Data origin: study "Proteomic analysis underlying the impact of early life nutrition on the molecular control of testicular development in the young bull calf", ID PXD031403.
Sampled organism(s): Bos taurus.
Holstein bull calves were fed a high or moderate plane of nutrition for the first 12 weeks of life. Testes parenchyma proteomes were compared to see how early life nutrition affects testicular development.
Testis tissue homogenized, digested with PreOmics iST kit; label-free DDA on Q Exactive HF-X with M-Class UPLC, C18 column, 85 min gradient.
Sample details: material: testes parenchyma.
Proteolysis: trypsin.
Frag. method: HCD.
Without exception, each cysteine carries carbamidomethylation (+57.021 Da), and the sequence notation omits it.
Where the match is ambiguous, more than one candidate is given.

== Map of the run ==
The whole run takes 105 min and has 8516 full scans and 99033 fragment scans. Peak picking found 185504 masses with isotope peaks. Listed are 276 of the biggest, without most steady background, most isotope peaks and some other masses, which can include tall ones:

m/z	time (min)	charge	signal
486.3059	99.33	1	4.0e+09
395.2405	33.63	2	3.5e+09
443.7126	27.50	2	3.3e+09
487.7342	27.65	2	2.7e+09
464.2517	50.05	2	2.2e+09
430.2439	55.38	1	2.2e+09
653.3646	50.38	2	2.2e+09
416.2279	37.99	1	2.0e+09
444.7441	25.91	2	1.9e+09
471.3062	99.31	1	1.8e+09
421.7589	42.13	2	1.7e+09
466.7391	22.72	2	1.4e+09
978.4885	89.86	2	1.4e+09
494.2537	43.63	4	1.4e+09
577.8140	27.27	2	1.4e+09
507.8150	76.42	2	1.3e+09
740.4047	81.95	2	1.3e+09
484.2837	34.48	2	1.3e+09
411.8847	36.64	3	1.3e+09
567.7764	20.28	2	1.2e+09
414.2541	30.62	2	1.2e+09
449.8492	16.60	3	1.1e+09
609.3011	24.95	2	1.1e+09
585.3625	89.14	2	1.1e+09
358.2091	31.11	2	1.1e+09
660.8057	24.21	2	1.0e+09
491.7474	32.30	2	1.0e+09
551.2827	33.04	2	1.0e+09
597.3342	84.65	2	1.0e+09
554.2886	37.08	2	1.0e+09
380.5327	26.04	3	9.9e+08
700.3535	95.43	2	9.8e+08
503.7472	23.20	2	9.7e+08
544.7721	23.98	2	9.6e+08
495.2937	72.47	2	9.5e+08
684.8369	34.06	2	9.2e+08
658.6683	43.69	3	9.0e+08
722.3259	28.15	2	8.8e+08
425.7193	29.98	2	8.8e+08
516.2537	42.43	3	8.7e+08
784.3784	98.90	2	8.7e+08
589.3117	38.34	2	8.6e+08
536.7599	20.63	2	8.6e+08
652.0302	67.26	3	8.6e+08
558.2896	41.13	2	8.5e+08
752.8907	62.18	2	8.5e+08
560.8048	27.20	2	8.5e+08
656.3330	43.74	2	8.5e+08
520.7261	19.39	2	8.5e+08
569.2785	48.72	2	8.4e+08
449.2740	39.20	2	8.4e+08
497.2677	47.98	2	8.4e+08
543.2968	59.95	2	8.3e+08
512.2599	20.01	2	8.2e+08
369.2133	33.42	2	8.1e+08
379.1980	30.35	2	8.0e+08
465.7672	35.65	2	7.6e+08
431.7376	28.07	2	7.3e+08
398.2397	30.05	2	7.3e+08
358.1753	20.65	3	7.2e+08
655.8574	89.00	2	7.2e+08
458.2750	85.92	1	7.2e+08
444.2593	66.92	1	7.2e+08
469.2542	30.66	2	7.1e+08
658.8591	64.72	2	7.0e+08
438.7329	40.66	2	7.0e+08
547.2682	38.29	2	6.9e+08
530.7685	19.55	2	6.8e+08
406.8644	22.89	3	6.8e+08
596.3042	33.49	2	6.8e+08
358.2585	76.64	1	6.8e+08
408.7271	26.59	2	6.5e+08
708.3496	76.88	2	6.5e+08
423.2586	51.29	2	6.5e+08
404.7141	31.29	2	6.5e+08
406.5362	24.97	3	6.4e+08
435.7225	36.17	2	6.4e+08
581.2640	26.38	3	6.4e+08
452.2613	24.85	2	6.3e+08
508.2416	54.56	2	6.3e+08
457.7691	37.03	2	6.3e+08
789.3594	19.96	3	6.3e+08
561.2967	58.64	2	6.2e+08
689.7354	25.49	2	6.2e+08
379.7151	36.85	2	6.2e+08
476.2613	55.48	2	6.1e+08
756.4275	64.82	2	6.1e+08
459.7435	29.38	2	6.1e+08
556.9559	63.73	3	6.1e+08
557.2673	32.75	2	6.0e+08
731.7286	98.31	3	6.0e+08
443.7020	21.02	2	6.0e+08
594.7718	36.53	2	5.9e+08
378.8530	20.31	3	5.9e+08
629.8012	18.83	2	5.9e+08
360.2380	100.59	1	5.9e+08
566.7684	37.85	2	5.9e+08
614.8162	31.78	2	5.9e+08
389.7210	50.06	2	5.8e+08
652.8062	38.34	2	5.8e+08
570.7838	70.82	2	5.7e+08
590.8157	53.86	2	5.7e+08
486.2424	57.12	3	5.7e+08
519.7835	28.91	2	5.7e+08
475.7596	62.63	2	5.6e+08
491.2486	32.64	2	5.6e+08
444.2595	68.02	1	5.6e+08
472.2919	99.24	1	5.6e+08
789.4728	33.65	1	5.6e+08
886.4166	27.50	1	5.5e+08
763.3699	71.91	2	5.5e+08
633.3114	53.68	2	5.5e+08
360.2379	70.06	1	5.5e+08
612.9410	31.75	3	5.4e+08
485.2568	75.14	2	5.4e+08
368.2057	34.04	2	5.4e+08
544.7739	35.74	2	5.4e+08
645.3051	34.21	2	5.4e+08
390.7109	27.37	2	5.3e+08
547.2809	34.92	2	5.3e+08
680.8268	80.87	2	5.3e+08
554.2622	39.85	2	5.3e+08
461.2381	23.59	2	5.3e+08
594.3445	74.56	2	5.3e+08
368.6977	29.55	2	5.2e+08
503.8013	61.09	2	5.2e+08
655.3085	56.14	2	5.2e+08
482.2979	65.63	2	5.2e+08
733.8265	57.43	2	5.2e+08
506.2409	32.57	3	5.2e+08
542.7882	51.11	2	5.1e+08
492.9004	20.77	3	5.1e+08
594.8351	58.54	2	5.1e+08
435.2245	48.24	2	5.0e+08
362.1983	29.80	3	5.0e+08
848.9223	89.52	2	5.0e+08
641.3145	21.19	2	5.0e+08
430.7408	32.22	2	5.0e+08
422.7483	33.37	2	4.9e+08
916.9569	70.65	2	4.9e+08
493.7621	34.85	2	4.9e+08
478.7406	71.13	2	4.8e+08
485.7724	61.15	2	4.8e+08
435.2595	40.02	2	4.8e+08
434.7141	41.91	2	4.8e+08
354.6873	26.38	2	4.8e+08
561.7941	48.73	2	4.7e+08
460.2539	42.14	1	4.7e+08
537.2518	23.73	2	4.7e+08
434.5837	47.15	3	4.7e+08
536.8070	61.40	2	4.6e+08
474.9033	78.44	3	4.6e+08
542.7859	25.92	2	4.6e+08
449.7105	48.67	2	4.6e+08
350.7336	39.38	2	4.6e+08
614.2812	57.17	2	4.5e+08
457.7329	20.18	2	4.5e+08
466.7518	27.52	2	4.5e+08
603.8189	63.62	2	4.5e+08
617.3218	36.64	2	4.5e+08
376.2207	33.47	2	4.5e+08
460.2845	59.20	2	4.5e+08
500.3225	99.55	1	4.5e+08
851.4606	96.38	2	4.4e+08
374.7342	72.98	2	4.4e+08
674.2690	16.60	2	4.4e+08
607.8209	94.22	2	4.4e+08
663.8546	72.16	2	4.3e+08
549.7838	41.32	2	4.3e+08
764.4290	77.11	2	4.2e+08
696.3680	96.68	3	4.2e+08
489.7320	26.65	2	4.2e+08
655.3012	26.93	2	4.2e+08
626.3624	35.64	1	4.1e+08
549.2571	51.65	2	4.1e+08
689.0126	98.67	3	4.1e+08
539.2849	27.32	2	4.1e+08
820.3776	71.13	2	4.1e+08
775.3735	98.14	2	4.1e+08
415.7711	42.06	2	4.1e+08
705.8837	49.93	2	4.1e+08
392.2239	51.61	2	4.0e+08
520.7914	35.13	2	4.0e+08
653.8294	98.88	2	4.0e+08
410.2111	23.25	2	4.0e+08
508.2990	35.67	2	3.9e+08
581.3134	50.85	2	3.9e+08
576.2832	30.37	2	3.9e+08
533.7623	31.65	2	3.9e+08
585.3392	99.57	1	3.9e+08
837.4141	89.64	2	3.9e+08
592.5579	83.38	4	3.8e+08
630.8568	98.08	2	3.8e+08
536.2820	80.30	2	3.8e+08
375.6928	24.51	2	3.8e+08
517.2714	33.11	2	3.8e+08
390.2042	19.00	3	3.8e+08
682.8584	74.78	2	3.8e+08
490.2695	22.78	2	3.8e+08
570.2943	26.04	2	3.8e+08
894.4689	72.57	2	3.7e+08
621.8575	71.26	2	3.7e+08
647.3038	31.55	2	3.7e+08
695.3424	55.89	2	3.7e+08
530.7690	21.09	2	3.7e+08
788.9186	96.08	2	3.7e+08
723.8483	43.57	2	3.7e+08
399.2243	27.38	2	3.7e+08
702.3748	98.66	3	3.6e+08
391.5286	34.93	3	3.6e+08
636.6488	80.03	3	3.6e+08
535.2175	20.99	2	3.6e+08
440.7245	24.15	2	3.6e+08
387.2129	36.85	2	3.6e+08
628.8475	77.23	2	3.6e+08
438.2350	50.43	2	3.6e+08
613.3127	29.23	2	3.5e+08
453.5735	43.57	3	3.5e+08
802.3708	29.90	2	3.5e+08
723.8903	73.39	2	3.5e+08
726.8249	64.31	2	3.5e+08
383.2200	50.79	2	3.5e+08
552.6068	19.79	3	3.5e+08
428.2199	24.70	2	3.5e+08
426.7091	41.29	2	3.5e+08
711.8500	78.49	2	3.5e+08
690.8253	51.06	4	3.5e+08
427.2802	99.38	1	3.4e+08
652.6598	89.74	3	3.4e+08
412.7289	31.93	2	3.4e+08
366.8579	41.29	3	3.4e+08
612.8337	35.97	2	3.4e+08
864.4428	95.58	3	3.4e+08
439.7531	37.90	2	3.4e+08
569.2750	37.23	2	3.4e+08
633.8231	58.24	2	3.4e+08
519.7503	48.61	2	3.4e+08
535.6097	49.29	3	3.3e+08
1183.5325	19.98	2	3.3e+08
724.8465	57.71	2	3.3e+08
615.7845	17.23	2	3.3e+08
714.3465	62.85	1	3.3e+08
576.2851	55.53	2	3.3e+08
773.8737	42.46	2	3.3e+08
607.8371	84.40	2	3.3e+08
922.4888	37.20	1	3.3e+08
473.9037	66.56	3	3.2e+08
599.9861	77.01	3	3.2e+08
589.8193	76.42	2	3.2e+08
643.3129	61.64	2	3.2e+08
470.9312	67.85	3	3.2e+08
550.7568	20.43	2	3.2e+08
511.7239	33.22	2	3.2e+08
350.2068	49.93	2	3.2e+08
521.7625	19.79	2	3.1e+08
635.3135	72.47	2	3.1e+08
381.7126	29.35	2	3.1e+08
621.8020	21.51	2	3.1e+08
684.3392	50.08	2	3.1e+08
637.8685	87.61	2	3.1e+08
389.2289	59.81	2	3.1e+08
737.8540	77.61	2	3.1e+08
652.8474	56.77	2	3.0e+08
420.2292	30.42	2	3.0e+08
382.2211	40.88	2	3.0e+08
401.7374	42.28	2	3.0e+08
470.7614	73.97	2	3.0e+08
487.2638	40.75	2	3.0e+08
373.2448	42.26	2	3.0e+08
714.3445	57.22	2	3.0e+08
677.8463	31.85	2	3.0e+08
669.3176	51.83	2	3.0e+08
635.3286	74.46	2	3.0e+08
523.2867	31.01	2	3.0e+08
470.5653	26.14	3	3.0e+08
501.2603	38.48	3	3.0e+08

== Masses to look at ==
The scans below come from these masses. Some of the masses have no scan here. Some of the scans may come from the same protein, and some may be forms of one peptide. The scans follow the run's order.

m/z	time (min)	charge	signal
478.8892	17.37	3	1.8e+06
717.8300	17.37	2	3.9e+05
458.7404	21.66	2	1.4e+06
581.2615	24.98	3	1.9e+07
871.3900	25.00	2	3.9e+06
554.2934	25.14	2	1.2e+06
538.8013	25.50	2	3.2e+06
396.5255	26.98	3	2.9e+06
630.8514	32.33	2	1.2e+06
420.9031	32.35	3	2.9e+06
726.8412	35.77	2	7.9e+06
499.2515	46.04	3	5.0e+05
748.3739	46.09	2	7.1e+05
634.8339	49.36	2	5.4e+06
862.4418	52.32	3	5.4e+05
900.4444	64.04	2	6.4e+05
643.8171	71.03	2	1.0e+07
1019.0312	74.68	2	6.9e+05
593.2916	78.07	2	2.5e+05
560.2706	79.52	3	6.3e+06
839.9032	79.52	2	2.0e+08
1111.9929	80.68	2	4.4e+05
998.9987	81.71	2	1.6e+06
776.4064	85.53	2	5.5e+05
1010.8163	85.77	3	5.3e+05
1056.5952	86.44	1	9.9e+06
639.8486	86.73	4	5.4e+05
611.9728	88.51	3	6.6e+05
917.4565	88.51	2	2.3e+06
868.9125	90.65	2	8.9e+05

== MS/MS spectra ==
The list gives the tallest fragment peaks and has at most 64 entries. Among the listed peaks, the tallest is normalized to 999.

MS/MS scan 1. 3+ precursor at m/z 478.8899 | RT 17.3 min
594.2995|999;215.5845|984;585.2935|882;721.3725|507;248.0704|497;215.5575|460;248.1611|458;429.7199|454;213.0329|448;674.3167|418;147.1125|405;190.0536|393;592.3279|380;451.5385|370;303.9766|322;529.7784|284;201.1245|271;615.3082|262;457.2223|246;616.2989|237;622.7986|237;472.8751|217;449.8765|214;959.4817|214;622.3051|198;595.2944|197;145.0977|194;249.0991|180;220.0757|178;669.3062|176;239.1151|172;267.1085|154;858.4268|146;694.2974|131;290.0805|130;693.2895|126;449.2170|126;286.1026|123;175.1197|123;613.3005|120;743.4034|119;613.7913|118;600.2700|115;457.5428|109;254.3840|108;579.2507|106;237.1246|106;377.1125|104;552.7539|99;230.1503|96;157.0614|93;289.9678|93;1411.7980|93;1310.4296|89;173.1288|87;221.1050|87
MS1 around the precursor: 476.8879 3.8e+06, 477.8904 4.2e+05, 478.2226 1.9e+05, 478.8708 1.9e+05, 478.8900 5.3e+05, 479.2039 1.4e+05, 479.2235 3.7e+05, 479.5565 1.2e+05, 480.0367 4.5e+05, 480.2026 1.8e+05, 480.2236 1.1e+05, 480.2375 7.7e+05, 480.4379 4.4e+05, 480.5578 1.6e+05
Best match: SCEVTHEGSTVTK (prob. 99%)
Protein: IGL@ protein (IGL@, Q3T101)
Labelled peaks: 147.1125 y1 | 248.1611 y2 | 592.3279 y6 | 721.3725 y7 | 858.4268 y8 | 429.7199 y8++ | 959.4817 y9 | 529.7784 y10++ | 594.2995 y11++ | 674.3167 y12++ | 449.8765 y12+++ | 248.0704 b2 | 377.1125 b3 | 230.1503 y2-H2O | 585.2935 y11-H2O++ | 220.0757 a2 | 173.1288 int. VT-CO | 201.1245 int. VT | 221.1050 int. TH-H2O | 239.1151 int. TH | 249.0991 int. HE-H2O | 267.1085 int. HE | 290.0805 int. CE

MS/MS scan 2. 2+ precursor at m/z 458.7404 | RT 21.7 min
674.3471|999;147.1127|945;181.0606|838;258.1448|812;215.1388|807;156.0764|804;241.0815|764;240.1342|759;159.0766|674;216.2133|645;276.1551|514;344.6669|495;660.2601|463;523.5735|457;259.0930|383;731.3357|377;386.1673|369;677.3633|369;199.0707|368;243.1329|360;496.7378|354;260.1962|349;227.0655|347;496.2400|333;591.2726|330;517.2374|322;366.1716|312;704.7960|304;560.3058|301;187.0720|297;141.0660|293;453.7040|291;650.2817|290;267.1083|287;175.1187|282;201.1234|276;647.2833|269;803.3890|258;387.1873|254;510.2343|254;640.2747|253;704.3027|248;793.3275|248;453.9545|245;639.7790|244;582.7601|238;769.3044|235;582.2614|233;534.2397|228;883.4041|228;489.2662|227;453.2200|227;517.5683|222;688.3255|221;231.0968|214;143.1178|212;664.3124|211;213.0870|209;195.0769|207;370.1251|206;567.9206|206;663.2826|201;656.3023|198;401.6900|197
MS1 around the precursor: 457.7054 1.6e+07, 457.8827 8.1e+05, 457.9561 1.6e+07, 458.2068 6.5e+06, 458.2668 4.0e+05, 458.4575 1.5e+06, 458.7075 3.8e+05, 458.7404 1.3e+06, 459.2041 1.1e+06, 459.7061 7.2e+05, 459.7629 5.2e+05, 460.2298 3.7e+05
Best match: LENAGGDLK (prob. 99%)
Protein: GMP synthase [glutamine-hydrolyzing] (GMPS, A0A3Q1LUN6)
Labelled peaks: 147.1127 y1 | 260.1962 y2 | 489.2662 y5 | 560.3058 y6 | 674.3471 y7 | 803.3890 y8 | 243.1329 b2 | 215.1388 a2

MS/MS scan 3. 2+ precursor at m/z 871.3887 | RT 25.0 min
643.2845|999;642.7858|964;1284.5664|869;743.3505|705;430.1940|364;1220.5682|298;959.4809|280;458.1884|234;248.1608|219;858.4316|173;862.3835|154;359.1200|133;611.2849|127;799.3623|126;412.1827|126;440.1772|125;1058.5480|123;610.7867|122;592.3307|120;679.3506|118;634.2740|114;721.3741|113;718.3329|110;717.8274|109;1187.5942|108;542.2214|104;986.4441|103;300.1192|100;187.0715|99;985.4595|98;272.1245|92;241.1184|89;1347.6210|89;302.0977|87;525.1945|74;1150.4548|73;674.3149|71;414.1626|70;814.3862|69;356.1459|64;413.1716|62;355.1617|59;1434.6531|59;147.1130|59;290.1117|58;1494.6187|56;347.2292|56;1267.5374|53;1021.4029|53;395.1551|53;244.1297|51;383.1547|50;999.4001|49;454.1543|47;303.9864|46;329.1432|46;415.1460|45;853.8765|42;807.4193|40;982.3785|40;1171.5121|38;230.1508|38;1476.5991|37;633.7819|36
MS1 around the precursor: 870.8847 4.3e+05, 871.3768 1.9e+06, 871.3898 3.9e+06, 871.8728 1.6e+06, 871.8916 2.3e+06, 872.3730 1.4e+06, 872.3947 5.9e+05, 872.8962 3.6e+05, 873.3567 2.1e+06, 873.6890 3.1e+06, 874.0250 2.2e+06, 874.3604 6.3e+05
Relative to scan 1, the neutral mass is about 307.11 Da heavier. The peaks in common include that scan's y1, y2, y6, y7, y8, y9 and y12++.
Best match: GSYSCEVTHEGSTVTK (prob. 99%)
Protein: IGL@ protein (IGL@, Q3T101)
Labelled peaks: 147.1130 y1 | 248.1608 y2 | 347.2292 y3 | 592.3307 y6 | 721.3741 y7 | 858.4316 y8 | 959.4809 y9 | 1058.5480 y10 | 1187.5942 y11 | 1347.6210 y12 | 674.3149 y12++ | 1434.6531 y13 | 717.8274 y13++ | 799.3623 y14++ | 395.1551 b4 | 1021.4029 b9 | 1150.4548 b10 | 1494.6187 b14 | 230.1508 y2-H2O | 290.1117 b3-H2O | 1476.5991 b14-H2O | 862.3835 precursor-H2O++ | 718.3329 y13++ 13C

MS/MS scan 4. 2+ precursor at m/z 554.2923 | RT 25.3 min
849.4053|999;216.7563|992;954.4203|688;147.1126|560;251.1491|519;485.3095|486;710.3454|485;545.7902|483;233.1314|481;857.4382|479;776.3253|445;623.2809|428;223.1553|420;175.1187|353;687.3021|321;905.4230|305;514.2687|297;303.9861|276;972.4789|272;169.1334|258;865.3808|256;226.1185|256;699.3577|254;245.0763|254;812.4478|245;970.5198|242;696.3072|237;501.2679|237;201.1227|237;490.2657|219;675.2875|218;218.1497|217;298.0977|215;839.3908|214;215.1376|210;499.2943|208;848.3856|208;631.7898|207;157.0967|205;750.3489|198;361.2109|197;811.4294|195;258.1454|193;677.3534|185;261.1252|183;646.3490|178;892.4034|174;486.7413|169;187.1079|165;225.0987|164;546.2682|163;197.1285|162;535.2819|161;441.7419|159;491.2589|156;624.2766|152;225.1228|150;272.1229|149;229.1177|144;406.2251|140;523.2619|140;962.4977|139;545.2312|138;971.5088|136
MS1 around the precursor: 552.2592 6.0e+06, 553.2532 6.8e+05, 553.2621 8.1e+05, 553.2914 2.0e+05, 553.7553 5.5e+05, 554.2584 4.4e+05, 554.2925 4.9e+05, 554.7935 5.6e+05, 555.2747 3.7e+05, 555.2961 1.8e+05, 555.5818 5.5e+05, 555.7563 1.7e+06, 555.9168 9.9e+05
Best match: HLDQEPQLK (prob. 99%)
Protein: E3 ubiquitin-protein ligase TRIP12 (TRIP12, E1B7Q7)
Labelled peaks: 147.1126 y1 | 485.3095 y4 | 857.4382 y7 | 970.5198 y8 | 251.1491 b2 | 623.2809 b5 | 848.3856 b7 | 223.1553 a2 | 545.7902 precursor-NH3++

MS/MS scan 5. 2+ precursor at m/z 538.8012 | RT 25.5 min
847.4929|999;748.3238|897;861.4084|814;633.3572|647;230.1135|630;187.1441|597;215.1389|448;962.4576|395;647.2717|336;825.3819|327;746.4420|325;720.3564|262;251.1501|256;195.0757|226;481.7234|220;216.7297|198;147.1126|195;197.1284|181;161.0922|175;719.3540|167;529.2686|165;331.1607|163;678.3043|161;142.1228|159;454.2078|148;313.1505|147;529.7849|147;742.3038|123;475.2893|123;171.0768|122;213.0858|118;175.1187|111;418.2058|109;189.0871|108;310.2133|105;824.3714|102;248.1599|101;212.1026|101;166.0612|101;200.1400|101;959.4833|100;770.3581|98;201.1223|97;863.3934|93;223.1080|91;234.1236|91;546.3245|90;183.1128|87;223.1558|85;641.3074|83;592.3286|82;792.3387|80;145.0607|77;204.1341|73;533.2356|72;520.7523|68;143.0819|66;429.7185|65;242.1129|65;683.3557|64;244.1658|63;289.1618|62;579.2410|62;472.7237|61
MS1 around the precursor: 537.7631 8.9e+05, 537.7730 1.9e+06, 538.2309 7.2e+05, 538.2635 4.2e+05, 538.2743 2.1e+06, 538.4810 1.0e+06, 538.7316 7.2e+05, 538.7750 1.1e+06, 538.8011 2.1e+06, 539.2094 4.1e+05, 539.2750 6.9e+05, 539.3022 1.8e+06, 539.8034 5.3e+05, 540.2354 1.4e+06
Best match: TQTISATQVK (prob. 99%)
Protein: Exosome complex component RRP45 (EXOSC9, Q3SWZ4)
Labelled peaks: 147.1126 y1 | 475.2893 y4 | 546.3245 y5 | 633.3572 y6 | 746.4420 y7 | 847.4929 y8 | 230.1135 b2 | 331.1607 b3 | 212.1026 b2-H2O | 213.0858 b2-NH3 | 313.1505 b3-H2O

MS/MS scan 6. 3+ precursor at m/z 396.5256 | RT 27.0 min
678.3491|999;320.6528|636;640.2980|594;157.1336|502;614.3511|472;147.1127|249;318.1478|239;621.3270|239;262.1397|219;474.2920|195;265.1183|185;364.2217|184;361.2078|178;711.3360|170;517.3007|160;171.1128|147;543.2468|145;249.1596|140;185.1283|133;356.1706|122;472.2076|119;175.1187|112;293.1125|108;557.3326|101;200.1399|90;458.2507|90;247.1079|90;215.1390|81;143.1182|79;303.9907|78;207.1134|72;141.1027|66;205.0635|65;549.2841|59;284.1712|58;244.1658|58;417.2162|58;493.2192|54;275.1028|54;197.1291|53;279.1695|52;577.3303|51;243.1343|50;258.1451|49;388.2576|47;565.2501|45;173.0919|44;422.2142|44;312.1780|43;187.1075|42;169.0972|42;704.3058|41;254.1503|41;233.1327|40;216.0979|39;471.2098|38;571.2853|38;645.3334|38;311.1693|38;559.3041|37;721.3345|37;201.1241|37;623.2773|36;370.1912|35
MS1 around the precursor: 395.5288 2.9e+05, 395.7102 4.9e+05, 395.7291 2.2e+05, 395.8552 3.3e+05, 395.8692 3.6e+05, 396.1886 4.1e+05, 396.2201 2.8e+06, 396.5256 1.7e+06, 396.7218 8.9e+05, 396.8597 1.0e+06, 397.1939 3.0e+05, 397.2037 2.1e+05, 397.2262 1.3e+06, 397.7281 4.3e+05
Best match: ALEYAPACHR (prob. 99%)
Protein: DnaJ homolog subfamily C member 7 (DNAJC7, F1N7H0)
Labelled peaks: 175.1187 y1 | 312.1780 y2 | 472.2076 y3 | 543.2468 y4 | 640.2980 y5 | 320.6528 y5++ | 711.3360 y6 | 356.1706 y6++ | 185.1283 b2 | 623.2773 y5-NH3 | 493.2192 y8-H2O++ | 157.1336 a2
Further peaks fit a co-eluting peptide: LGM[Oxidation]IVDK [z=2] - 147.1127 y1 | 171.1128 b2 | 262.1397 y2 | 318.1478 b3 | 361.2078 y3 | 474.2920 y4 | 621.3270 y5 | 678.3491 y6

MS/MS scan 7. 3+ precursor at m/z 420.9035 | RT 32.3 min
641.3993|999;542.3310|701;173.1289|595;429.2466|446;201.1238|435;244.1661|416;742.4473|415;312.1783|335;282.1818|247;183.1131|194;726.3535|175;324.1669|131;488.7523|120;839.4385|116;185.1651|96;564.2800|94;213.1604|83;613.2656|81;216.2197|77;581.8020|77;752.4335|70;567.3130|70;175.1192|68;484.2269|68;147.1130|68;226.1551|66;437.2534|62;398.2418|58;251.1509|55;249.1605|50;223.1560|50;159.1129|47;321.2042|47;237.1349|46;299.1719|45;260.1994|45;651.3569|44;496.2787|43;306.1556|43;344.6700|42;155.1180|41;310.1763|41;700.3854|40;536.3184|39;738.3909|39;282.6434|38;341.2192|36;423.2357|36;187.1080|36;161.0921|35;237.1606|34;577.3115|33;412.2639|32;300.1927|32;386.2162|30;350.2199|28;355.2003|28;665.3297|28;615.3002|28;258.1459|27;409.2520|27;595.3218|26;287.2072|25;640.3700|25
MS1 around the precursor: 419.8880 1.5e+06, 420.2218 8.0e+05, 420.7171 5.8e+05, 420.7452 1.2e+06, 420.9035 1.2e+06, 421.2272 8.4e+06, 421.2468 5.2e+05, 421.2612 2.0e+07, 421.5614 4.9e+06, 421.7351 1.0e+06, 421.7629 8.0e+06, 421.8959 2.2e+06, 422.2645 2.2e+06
Best match: VLHGSTVASVYK (prob. 90%)
Protein: Paraoxonase (PON1, Q2KIW1)
Labelled peaks: 147.1130 y1 | 310.1763 y2 | 496.2787 y4 | 567.3130 y5 | 213.1604 b2 | 350.2199 b3 | 595.3218 b6 | 577.3115 b6-H2O | 185.1651 a2

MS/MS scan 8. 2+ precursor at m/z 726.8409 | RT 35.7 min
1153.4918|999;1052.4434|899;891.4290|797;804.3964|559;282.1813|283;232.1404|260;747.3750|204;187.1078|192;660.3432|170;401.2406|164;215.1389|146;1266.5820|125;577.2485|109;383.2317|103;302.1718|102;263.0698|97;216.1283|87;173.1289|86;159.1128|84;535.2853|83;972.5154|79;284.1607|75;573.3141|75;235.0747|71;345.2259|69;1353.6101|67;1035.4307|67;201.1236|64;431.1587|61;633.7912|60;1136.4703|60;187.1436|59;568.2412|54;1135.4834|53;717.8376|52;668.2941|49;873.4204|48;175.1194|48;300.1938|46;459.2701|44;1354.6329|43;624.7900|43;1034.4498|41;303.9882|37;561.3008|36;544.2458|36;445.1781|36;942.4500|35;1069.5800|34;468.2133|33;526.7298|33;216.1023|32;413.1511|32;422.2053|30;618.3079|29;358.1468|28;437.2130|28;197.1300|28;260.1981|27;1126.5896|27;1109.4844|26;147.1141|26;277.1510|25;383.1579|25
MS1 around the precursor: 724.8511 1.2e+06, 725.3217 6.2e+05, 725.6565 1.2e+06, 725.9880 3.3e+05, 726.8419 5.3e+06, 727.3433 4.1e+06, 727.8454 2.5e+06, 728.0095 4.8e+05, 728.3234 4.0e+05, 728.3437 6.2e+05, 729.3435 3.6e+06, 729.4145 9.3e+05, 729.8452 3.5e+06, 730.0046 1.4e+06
Best match: unassigned

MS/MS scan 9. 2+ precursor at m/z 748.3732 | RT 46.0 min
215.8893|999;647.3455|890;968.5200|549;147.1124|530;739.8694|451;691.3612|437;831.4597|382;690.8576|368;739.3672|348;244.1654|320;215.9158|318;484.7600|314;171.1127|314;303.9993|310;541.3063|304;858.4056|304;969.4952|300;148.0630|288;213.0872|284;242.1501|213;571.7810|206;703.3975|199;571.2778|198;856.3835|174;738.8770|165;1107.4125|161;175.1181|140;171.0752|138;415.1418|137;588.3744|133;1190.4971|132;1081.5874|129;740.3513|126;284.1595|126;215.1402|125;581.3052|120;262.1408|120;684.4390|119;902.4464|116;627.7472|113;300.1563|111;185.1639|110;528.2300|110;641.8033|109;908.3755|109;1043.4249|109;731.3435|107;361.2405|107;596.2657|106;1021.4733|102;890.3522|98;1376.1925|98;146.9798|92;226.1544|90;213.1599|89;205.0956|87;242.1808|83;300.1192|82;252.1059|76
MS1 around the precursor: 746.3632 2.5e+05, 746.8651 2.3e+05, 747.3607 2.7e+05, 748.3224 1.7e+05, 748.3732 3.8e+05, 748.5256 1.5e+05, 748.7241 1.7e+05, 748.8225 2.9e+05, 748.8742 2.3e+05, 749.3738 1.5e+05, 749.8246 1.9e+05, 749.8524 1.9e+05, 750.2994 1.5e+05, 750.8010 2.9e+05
Best match: DSPDIHQDLNTLK (prob. 99%)
Protein: Mediator of RNA polymerase II transcription subunit 9 (MED9, Q2KHX9)
Labelled peaks: 147.1124 y1 | 361.2405 y3 | 588.3744 y5 | 703.3975 y6 | 831.4597 y7 | 968.5200 y8 | 484.7600 y8++ | 1081.5874 y9 | 541.3063 y9++ | 647.3455 y11++ | 690.8576 y12++ | 300.1192 b3 | 415.1418 b4 | 528.2300 b5 | 908.3755 b8 | 1021.4733 b9 | 890.3522 b8-H2O | 739.3672 precursor-H2O++ | 739.8694 precursor-NH3++ | 213.0872 int. PD | 215.1402 int. TL | 691.3612 y12++ 13C

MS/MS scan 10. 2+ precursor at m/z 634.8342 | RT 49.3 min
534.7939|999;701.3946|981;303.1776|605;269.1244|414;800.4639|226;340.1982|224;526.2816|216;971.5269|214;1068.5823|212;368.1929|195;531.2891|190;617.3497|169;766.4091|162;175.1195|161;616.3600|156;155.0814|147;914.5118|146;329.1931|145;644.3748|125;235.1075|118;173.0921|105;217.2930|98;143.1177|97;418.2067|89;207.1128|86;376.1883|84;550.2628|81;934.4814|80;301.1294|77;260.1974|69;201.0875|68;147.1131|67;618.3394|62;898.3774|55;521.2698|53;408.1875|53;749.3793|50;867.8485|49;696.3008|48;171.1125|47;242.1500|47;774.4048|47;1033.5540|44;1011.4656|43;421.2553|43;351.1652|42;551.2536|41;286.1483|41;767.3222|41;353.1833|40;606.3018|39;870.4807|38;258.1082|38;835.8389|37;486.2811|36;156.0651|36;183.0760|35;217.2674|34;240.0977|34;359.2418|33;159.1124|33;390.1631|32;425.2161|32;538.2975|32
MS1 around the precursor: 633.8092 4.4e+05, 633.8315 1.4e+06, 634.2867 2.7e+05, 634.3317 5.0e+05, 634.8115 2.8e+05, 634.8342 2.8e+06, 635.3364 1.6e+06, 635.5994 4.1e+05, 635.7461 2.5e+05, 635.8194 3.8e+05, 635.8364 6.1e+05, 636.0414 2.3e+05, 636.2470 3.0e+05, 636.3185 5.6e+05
Best match: EAPGNVGLLDQR (prob. 99%)
Protein: Acetylcholinesterase (ACHE, P23795)
Labelled peaks: 175.1195 y1 | 303.1776 y2 | 418.2067 y3 | 531.2891 y4 | 644.3748 y5 | 701.3946 y6 | 800.4639 y7 | 914.5118 y8 | 971.5269 y9 | 1068.5823 y10 | 534.7939 y10++ | 201.0875 b2 | 286.1483 y2-NH3 | 526.2816 y10-NH3++ | 183.0760 b2-H2O | 550.2628 b6-H2O | 173.0921 a2 | 143.1177 int. GL-CO | 155.0814 int. PG | 171.1125 int. GL | 269.1244 int. PGN | 368.1929 int. PGNV | 425.2161 int. PGNVG | 538.2975 int. PGNVGL

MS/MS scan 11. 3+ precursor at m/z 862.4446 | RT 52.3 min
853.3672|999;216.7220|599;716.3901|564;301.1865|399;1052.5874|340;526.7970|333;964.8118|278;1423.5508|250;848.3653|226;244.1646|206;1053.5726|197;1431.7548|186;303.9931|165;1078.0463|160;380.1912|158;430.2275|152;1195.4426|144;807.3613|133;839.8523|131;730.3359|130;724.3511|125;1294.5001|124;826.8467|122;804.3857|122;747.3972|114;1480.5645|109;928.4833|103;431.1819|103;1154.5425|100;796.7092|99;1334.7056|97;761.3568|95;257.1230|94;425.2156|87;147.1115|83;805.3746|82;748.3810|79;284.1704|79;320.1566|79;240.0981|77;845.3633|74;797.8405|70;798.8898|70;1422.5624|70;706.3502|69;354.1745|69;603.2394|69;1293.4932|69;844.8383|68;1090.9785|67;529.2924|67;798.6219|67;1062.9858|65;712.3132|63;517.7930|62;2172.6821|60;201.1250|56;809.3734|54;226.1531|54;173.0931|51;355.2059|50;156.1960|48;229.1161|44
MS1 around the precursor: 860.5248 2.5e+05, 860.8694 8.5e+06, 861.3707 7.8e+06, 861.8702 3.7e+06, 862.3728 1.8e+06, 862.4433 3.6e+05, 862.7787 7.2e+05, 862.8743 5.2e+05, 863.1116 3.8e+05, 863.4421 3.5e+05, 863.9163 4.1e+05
Best match: SSQQPTTPQQAPPGQPPAATFIAHK (prob. 90%)
Protein: Zinc finger CCCH-type containing 18 (ZC3H18, G3MX37)
Labelled peaks: 147.1115 y1 | 284.1704 y2 | 355.2059 y3 | 1052.5874 y10 | 526.7970 y10++ | 1334.7056 y13 | 1431.7548 y14 | 716.3901 y14++ | 928.4833 y18++ | 1078.0463 y21++ | 431.1819 b4 | 730.3359 b7 | 1154.5425 b11 | 517.7930 y10-H2O++ | 712.3132 b7-H2O | 809.3734 b8-H2O | 320.1566 int. ATF | 354.1745 int. QQP | 380.1912 int. PPGQ

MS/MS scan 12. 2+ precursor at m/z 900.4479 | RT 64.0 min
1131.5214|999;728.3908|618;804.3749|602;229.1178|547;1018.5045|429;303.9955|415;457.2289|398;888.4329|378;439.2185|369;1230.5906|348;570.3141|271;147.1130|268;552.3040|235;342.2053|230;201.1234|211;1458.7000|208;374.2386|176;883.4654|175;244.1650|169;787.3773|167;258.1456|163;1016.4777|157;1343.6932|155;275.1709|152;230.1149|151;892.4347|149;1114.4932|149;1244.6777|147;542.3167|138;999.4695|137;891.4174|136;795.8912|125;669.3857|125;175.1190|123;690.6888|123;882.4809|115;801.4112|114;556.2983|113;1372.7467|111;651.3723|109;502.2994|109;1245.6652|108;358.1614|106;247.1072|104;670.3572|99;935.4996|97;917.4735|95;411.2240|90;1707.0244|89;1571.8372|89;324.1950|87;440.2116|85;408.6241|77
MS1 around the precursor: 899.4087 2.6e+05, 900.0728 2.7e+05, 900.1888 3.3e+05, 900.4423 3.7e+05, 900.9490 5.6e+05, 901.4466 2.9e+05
Best match: EVLDLVDQCPEQVQK (prob. 99%)
Protein: UMP-CMP kinase 2, mitochondrial (CMPK2, F1N2W6)
Labelled peaks: 147.1130 y1 | 275.1709 y2 | 374.2386 y3 | 502.2994 y4 | 728.3908 y6 | 888.4329 y7 | 1016.4777 y8 | 1131.5214 y9 | 1230.5906 y10 | 1458.7000 y12 | 229.1178 b2 | 342.2053 b3 | 457.2289 b4 | 570.3141 b5 | 669.3857 b6 | 258.1456 y2-NH3 | 999.4695 y8-NH3 | 1114.4932 y9-NH3 | 324.1950 b3-H2O | 439.2185 b4-H2O | 552.3040 b5-H2O | 651.3723 b6-H2O | 201.1234 a2 | 542.3167 a5

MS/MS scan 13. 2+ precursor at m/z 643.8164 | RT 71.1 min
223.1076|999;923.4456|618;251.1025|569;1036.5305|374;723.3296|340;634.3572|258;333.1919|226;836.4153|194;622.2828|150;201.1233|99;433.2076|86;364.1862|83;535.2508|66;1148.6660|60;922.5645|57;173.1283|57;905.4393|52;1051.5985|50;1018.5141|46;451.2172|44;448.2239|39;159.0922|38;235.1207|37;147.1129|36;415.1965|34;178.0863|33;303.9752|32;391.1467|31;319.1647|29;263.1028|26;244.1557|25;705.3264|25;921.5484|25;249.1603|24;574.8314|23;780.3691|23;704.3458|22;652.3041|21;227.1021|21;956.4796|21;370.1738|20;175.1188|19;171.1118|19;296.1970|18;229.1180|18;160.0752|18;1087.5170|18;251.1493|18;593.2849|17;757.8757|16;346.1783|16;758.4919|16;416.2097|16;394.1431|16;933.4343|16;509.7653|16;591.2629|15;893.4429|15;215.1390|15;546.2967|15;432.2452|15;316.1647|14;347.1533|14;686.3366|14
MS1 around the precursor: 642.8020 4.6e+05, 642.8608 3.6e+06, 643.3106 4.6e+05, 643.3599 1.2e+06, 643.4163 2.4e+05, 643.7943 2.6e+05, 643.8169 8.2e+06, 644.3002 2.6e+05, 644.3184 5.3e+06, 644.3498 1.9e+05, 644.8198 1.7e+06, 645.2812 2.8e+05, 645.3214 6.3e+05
Best match: SYLSLTSSDWK (prob. 99%)
Protein: IGL@ protein (IGL@, Q3T101)
Labelled peaks: 147.1129 y1 | 333.1919 y2 | 448.2239 y3 | 535.2508 y4 | 622.2828 y5 | 723.3296 y6 | 836.4153 y7 | 923.4456 y8 | 1036.5305 y9 | 251.1025 b2 | 364.1862 b3 | 451.2172 b4 | 316.1647 y2-NH3 | 705.3264 y6-H2O | 905.4393 y8-H2O | 1018.5141 y9-H2O | 509.7653 y9-H2O++ | 346.1783 b3-H2O | 433.2076 b4-H2O | 546.2967 b5-H2O | 223.1076 a2 | 173.1283 int. LS-CO | 201.1233 int. LS | 215.1390 int. LT | 391.1467 int. TSSD | 159.0922 immonium W

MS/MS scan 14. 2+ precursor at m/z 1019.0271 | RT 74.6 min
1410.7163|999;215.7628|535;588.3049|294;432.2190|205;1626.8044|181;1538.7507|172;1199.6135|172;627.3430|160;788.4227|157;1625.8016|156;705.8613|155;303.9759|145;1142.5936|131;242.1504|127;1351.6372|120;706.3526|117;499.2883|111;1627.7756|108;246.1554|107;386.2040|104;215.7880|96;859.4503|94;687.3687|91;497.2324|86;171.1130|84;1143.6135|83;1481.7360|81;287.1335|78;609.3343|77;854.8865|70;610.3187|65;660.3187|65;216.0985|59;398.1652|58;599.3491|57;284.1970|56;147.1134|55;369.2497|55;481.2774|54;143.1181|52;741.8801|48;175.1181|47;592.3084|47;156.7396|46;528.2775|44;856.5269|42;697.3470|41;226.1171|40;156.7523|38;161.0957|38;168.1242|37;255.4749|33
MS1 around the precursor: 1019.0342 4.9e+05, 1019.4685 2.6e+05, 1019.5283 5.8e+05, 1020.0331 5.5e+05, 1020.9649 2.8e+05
Best match: AVLQSGAPNGPWATVGVGEAR (prob. 99%)
Protein: Acetylcholinesterase (ACHE, P23795)
Labelled peaks: 175.1181 y1 | 246.1554 y2 | 432.2190 y4 | 588.3049 y6 | 687.3687 y7 | 788.4227 y8 | 859.4503 y9 | 1142.5936 y11 | 1199.6135 y12 | 1410.7163 y14 | 705.8613 y14++ | 1481.7360 y15 | 1538.7507 y16 | 1625.8016 y17 | 171.1130 b2 | 284.1970 b3 | 499.2883 b5 | 627.3430 b7 | 697.3470 y14-NH3++ | 481.2774 b5-H2O | 609.3343 b7-H2O | 610.3187 b7-NH3 | 143.1181 a2 | 599.3491 a7 | 216.0985 int. QS | 226.1171 int. GAP | 242.1504 int. LQ | 386.2040 int. LQSG | 1626.8044 y17 13C

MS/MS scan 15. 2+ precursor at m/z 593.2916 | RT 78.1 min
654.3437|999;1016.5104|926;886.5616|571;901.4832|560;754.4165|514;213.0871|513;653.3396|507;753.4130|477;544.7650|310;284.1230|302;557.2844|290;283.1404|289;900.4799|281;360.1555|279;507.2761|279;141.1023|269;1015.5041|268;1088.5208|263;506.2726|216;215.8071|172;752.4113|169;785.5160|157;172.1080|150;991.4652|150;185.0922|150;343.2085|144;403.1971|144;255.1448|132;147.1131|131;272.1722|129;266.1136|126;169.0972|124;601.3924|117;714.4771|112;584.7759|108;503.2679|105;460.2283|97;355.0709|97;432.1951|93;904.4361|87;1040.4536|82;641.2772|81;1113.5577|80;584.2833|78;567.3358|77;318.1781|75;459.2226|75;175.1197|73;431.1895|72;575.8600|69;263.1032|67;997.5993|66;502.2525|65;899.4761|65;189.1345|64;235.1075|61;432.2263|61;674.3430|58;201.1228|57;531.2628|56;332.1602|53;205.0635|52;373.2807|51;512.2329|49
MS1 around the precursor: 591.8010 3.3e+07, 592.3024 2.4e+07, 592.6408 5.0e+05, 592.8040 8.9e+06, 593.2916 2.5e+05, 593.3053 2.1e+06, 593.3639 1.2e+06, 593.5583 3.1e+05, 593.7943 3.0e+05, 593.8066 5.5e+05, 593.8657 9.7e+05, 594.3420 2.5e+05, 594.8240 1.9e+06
Best match: PPSTEELNGNK (prob. 90%)
Protein: IGL@ protein (IGL@, Q3T101)
Labelled peaks: 147.1131 y1 | 318.1781 y3 | 432.2263 y4 | 674.3430 y6 | 904.4361 y8 | 991.4652 y9 | 1088.5208 y10 | 544.7650 y10++ | 512.2329 b5 | 641.2772 b6 | 584.2833 precursor-H2O++ | 584.7759 precursor-NH3++

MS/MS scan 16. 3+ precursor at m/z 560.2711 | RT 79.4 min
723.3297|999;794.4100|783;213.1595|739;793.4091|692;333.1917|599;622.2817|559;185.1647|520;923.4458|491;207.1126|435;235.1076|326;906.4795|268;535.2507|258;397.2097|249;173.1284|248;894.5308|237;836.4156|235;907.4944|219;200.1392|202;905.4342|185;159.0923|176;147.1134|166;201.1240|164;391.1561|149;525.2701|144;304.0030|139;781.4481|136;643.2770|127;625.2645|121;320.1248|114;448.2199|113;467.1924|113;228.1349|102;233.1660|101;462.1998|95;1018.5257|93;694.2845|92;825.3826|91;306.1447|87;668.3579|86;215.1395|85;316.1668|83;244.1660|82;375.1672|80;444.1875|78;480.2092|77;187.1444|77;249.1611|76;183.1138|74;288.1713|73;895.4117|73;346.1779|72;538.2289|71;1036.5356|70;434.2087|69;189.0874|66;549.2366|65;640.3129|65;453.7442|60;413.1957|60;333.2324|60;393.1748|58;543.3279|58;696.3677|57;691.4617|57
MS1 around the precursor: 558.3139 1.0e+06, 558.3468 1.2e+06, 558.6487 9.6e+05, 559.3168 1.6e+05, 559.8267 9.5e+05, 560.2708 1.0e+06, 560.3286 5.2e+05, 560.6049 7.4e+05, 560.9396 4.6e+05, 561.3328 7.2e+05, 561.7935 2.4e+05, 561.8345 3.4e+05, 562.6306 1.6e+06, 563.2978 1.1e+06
Against scan 13, the neutral mass is about 392.17 Da heavier. Recurring here: scan 13's y2, y3, y4, y5, y6, y7, y8 and y9. Moved by the same mass: scan 13's b2 to 643.2770 (b6 here).
Best match: YAASSYLSLTSSDWK (prob. 99%)
Protein: IGL@ protein (IGL@, Q3T101)
Labelled peaks: 147.1134 y1 | 333.1917 y2 | 448.2199 y3 | 535.2507 y4 | 622.2817 y5 | 723.3297 y6 | 836.4156 y7 | 923.4458 y8 | 1036.5356 y9 | 235.1076 b2 | 306.1447 b3 | 393.1748 b4 | 480.2092 b5 | 643.2770 b6 | 316.1668 y2-NH3 | 905.4342 y8-H2O | 1018.5257 y9-H2O | 375.1672 b4-H2O | 462.1998 b5-H2O | 625.2645 b6-H2O | 825.3826 b8-H2O | 207.1126 a2 | 173.1284 int. LS-CO | 183.1138 int. LS-H2O | 187.1444 int. LT-CO | 189.0874 int. TS | 201.1240 int. LS | 215.1395 int. LT | 159.0923 immonium W

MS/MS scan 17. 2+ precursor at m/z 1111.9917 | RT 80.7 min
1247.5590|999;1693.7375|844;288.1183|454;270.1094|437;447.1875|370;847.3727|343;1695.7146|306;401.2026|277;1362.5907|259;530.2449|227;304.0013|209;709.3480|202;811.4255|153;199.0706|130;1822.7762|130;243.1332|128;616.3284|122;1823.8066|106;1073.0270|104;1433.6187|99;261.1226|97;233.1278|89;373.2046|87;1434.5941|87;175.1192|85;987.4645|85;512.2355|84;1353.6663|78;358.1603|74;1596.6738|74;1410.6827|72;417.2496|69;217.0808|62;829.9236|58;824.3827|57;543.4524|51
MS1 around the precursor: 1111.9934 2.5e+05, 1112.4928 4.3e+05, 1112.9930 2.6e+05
Best match: DTALEPYADPYYDYEIER (prob. 99%)
Protein: Zinc finger CCCH-type containing 18 (ZC3H18, G3MX37)
Labelled peaks: 175.1192 y1 | 417.2496 y3 | 709.3480 y5 | 824.3827 y6 | 1247.5590 y9 | 1362.5907 y10 | 1433.6187 y11 | 1596.6738 y12 | 1693.7375 y13 | 847.3727 y13++ | 1822.7762 y14 | 217.0808 b2 | 288.1183 b3 | 401.2026 b4 | 530.2449 b5 | 199.0706 b2-H2O | 270.1094 b3-H2O | 512.2355 b5-H2O | 373.2046 a4 | 233.1278 int. PY-CO | 243.1332 int. LE | 261.1226 int. PY | 447.1875 int. PYAD

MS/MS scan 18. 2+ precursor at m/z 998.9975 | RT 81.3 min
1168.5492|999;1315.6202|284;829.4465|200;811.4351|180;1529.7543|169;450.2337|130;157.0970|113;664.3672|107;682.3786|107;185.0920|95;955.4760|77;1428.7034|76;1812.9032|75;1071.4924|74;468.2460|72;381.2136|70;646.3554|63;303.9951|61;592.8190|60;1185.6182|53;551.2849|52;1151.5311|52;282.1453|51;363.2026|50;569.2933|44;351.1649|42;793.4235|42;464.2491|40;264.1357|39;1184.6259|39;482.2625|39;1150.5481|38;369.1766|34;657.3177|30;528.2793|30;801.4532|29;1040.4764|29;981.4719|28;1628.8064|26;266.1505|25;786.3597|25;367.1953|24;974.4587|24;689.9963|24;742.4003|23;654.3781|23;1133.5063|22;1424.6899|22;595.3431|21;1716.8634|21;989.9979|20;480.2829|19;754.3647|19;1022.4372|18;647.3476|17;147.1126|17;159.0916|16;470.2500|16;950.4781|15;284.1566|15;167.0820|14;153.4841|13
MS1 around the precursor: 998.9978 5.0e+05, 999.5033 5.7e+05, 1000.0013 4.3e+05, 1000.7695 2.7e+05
Best match: SPPSVTLFPPSTEELN[Ammonia-loss]GNK (prob. 35%); SPPSVTLFPPSTEELNGN[Ammonia-loss]K (prob. 35%)
Too few site-determining ions to place the modification firmly.
Protein: IGL@ protein (IGL@, Q3T101), if the peptide is right
Labelled peaks, assuming the first: 147.1126 y1 | 528.2793 y5 | 657.3177 y6 | 786.3597 y7 | 1071.4924 y10 | 1168.5492 y11 | 1315.6202 y12 | 1428.7034 y13 | 1529.7543 y14 | 1628.8064 y15 | 1812.9032 y17 | 955.4760 y18++ | 185.0920 b2 | 282.1453 b3 | 369.1766 b4 | 468.2460 b5 | 569.2933 b6 | 682.3786 b7 | 829.4465 b8 | 1150.5481 y11-H2O | 1151.5311 y11-NH3 | 167.0820 b2-H2O | 264.1357 b3-H2O | 351.1649 b4-H2O | 450.2337 b5-H2O | 551.2849 b6-H2O | 664.3672 b7-H2O | 811.4351 b8-H2O | 157.0970 a2 | 654.3781 a7 | 801.4532 a8 | 989.9979 precursor-H2O++ | 381.2136 int. PPSV | 482.2625 int. PPSVT | 595.3431 int. PPSVTL

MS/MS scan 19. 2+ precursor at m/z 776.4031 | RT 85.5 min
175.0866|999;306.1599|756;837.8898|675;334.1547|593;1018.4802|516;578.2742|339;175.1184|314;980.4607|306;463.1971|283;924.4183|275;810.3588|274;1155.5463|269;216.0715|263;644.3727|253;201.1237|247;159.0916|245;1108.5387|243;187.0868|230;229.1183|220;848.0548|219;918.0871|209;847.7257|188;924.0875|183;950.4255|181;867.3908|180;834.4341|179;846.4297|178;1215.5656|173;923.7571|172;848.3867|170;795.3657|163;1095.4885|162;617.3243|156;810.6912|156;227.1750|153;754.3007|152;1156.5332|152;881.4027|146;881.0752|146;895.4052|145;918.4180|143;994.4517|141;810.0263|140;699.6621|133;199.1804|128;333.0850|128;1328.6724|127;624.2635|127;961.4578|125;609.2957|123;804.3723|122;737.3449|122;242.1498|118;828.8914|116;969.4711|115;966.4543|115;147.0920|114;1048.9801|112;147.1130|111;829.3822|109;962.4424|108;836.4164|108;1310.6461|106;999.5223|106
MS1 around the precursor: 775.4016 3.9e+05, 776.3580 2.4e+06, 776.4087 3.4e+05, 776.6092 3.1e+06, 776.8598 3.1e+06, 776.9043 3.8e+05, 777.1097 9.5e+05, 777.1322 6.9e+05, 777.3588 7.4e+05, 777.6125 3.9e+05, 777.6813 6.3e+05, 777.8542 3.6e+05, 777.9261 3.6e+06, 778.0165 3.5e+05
Best match: QLLEVELYPEYR (prob. 20%); QILEVELYPEYR (prob. 20%)
Leucine and isoleucine cannot be told apart here.
Protein: Seipin (BSCL2, Q5E9P6), if the peptide is right
Labelled peaks, assuming the first: 175.1184 y1 | 969.4711 y7 | 1310.6461 y10 | 242.1498 b2

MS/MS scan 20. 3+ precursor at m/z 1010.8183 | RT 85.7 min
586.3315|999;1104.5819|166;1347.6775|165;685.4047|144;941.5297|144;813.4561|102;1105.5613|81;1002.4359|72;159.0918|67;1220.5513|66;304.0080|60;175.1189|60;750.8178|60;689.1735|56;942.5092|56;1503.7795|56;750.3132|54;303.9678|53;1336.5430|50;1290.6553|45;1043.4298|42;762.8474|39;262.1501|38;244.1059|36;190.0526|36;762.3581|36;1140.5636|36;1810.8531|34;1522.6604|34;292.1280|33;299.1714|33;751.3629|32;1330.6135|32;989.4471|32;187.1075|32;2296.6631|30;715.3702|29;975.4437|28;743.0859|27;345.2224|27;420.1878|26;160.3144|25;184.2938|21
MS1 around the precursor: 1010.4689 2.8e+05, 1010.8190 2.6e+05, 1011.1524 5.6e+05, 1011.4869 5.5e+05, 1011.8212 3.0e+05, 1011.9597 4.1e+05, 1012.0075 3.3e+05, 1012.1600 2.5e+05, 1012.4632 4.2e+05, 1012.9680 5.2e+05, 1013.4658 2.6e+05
Best match: VSITCSGSSNNIGSYGVGWYQQVPGSGLR (prob. 90%)
Protein: a variant or close relative of IGL@ protein (IGL@, Q3T101)
Labelled peaks: 175.1189 y1 | 345.2224 y3 | 586.3315 y6 | 685.4047 y7 | 813.4561 y8 | 941.5297 y9 | 1104.5819 y10 | 1290.6553 y11 | 1347.6775 y12 | 1503.7795 y14 | 1810.8531 y17 | 187.1075 b2 | 1220.5513 b12 | 715.3702 y13-NH3++ | 244.1059 int. GW | 292.1280 int. YQ | 420.1878 int. YQQ | 159.0918 immonium W

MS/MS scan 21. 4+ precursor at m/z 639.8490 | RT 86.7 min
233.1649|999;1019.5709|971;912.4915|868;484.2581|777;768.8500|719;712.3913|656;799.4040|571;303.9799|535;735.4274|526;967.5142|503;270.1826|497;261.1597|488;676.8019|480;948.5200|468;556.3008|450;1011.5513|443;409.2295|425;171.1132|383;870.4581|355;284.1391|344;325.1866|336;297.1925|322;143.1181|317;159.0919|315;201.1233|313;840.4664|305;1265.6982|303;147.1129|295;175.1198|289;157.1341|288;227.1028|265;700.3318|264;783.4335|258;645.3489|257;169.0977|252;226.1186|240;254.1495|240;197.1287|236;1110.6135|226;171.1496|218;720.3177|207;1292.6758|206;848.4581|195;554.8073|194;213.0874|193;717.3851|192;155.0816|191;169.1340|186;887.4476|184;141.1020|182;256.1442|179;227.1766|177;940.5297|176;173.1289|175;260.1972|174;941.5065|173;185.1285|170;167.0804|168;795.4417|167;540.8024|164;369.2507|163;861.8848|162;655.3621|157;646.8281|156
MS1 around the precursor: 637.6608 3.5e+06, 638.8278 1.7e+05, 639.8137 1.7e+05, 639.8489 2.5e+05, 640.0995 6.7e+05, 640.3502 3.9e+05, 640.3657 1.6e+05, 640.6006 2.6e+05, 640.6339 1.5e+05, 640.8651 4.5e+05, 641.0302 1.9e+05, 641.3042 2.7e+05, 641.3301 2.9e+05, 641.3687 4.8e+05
Best match: VGPAPEPALHPVVPDLPSAGVFPHR (prob. 98%)
Protein: UMP-CMP kinase 2, mitochondrial (CMPK2, F1N2W6)
Labelled peaks: 175.1198 y1 | 409.2295 y3 | 556.3008 y4 | 655.3621 y5 | 712.3913 y6 | 783.4335 y7 | 870.4581 y8 | 967.5142 y9 | 484.2581 y9++ | 540.8024 y10++ | 1292.6758 y12 | 254.1495 b3 | 325.1866 b4 | 795.4417 b16++ | 297.1925 a4 | 226.1186 int. GPA

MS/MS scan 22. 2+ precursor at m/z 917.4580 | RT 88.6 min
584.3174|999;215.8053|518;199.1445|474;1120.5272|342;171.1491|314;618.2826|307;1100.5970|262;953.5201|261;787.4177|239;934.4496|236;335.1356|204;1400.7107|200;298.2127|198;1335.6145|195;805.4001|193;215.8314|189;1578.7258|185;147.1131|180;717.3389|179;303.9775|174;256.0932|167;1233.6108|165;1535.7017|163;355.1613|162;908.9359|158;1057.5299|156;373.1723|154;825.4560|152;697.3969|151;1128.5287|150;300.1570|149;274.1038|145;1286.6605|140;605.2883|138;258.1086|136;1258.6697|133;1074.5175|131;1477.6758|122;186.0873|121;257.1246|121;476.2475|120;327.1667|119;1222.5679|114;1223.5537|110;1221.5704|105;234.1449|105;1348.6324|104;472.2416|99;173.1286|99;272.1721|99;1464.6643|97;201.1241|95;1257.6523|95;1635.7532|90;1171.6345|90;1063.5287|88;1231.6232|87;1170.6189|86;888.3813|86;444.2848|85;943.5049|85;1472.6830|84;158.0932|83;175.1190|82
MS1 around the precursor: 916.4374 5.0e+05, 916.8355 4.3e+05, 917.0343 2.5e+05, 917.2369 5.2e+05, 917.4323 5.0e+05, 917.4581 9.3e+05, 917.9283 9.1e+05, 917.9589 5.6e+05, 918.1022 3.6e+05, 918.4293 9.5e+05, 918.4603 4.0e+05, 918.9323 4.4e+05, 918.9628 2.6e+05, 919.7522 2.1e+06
Best match: GNYVNWFQQIPGSAPR (prob. 99%)
Protein: a variant or close relative of IGL@ protein (IGL@, Q3T101)
Labelled peaks: 175.1190 y1 | 272.1721 y2 | 584.3174 y6 | 697.3969 y7 | 825.4560 y8 | 953.5201 y9 | 1100.5970 y10 | 1286.6605 y11 | 1400.7107 y12 | 335.1356 b3 | 158.0932 y1-NH3 | 908.9359 precursor-NH3++

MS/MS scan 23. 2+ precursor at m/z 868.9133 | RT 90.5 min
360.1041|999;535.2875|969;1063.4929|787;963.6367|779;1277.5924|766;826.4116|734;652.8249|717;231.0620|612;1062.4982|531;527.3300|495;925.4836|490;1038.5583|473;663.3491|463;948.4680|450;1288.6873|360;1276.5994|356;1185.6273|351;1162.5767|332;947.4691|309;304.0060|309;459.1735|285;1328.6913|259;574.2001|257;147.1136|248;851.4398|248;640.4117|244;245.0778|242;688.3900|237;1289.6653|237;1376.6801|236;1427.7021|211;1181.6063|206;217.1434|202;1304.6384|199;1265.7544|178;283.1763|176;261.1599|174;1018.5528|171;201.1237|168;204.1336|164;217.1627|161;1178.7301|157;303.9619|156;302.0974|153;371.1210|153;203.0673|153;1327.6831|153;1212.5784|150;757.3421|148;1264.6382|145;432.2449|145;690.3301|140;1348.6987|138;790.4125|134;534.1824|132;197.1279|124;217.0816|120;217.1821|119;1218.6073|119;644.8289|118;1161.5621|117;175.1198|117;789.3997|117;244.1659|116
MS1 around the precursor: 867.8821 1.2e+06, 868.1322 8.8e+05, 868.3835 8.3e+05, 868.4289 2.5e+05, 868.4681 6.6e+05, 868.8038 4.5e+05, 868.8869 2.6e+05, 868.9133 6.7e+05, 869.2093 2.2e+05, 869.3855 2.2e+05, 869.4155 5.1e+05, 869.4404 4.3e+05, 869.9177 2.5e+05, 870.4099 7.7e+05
Best match: DEGSYFLVYGAPGFSK (prob. 99%)
Protein: Acetylcholinesterase (ACHE, P23795)
Labelled peaks: 147.1136 y1 | 535.2875 y5 | 663.3491 y7 | 826.4116 y8 | 925.4836 y9 | 1038.5583 y10 | 1185.6273 y11 | 1348.6987 y12 | 245.0778 b2 | 302.0974 b3 | 371.1210 b4-H2O | 534.1824 b5-H2O | 217.0816 a2
Further peaks fit a co-eluting peptide: LTEQSNTPLLLPLAAR [z=2] - 175.1198 y1 | 527.3300 y5 | 640.4117 y6 | 963.6367 y9 | 1178.7301 y11 | 1265.7544 y12

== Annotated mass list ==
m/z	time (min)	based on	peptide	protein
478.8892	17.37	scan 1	SCEVTHEGSTVTK	IGL@
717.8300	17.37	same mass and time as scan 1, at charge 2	SCEVTHEGSTVTK	IGL@
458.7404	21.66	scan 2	LENAGGDLK	GMPS
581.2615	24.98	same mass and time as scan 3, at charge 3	GSYSCEVTHEGSTVTK	IGL@
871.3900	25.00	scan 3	GSYSCEVTHEGSTVTK	IGL@
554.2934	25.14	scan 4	HLDQEPQLK	TRIP12
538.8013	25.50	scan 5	TQTISATQVK	EXOSC9
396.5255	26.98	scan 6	ALEYAPACHR	DNAJC7
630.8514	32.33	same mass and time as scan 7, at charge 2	VLHGSTVASVYK	PON1
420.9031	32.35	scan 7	VLHGSTVASVYK	PON1
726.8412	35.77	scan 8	not assigned	-
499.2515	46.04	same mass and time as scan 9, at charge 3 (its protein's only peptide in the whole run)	DSPDIHQDLNTLK	MED9 (rests on one peptide)
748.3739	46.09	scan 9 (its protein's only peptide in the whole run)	DSPDIHQDLNTLK	MED9 (rests on one peptide)
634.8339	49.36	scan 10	EAPGNVGLLDQR	ACHE
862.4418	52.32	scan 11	SSQQPTTPQQAPPGQPPAATFIAHK	ZC3H18
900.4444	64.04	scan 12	EVLDLVDQCPEQVQK	CMPK2
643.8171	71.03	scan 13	SYLSLTSSDWK	IGL@
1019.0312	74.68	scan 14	AVLQSGAPNGPWATVGVGEAR	ACHE
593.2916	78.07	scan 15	PPSTEELNGNK	IGL@
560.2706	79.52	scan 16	YAASSYLSLTSSDWK	IGL@
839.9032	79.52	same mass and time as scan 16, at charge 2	YAASSYLSLTSSDWK	IGL@
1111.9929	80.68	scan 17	DTALEPYADPYYDYEIER	ZC3H18
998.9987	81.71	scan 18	SPPSVTLFPPSTEELN[Ammonia-loss]GNK (only a guess)	IGL@, if the peptide is right
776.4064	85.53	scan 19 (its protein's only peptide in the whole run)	QLLEVELYPEYR (only a guess)	BSCL2, if the peptide is right (rests on one peptide)
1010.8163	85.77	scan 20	VSITCSGSSNNIGSYGVGWYQQVPGSGLR	a variant or close relative of IGL@
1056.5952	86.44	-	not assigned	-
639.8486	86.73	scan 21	VGPAPEPALHPVVPDLPSAGVFPHR	CMPK2
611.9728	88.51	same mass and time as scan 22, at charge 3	GNYVNWFQQIPGSAPR	a variant or close relative of IGL@
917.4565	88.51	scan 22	GNYVNWFQQIPGSAPR	a variant or close relative of IGL@
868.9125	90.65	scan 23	DEGSYFLVYGAPGFSK	ACHE

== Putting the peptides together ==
- Scans 1, 3, 13, 15, 16, 20 and 22: 7 peptides of IGL@ protein (IGL@, Q3T101) or of its close relatives. Scan 18 may belong here too.
- Scans 10, 14 and 23: 3 peptides of Acetylcholinesterase (ACHE, P23795). These scans cover residues 196-207, 255-275 and 363-378 of its 613 residues.
- Scans 11 and 17: 2 peptides of Zinc finger CCCH-type containing 18 (ZC3H18, G3MX37). These scans cover residues 370-387 and 794-818 of its 960 residues.
- Scans 12 and 21: 2 peptides of UMP-CMP kinase 2, mitochondrial (CMPK2, F1N2W6). These scans cover residues 322-346 and 365-379 of its 579 residues.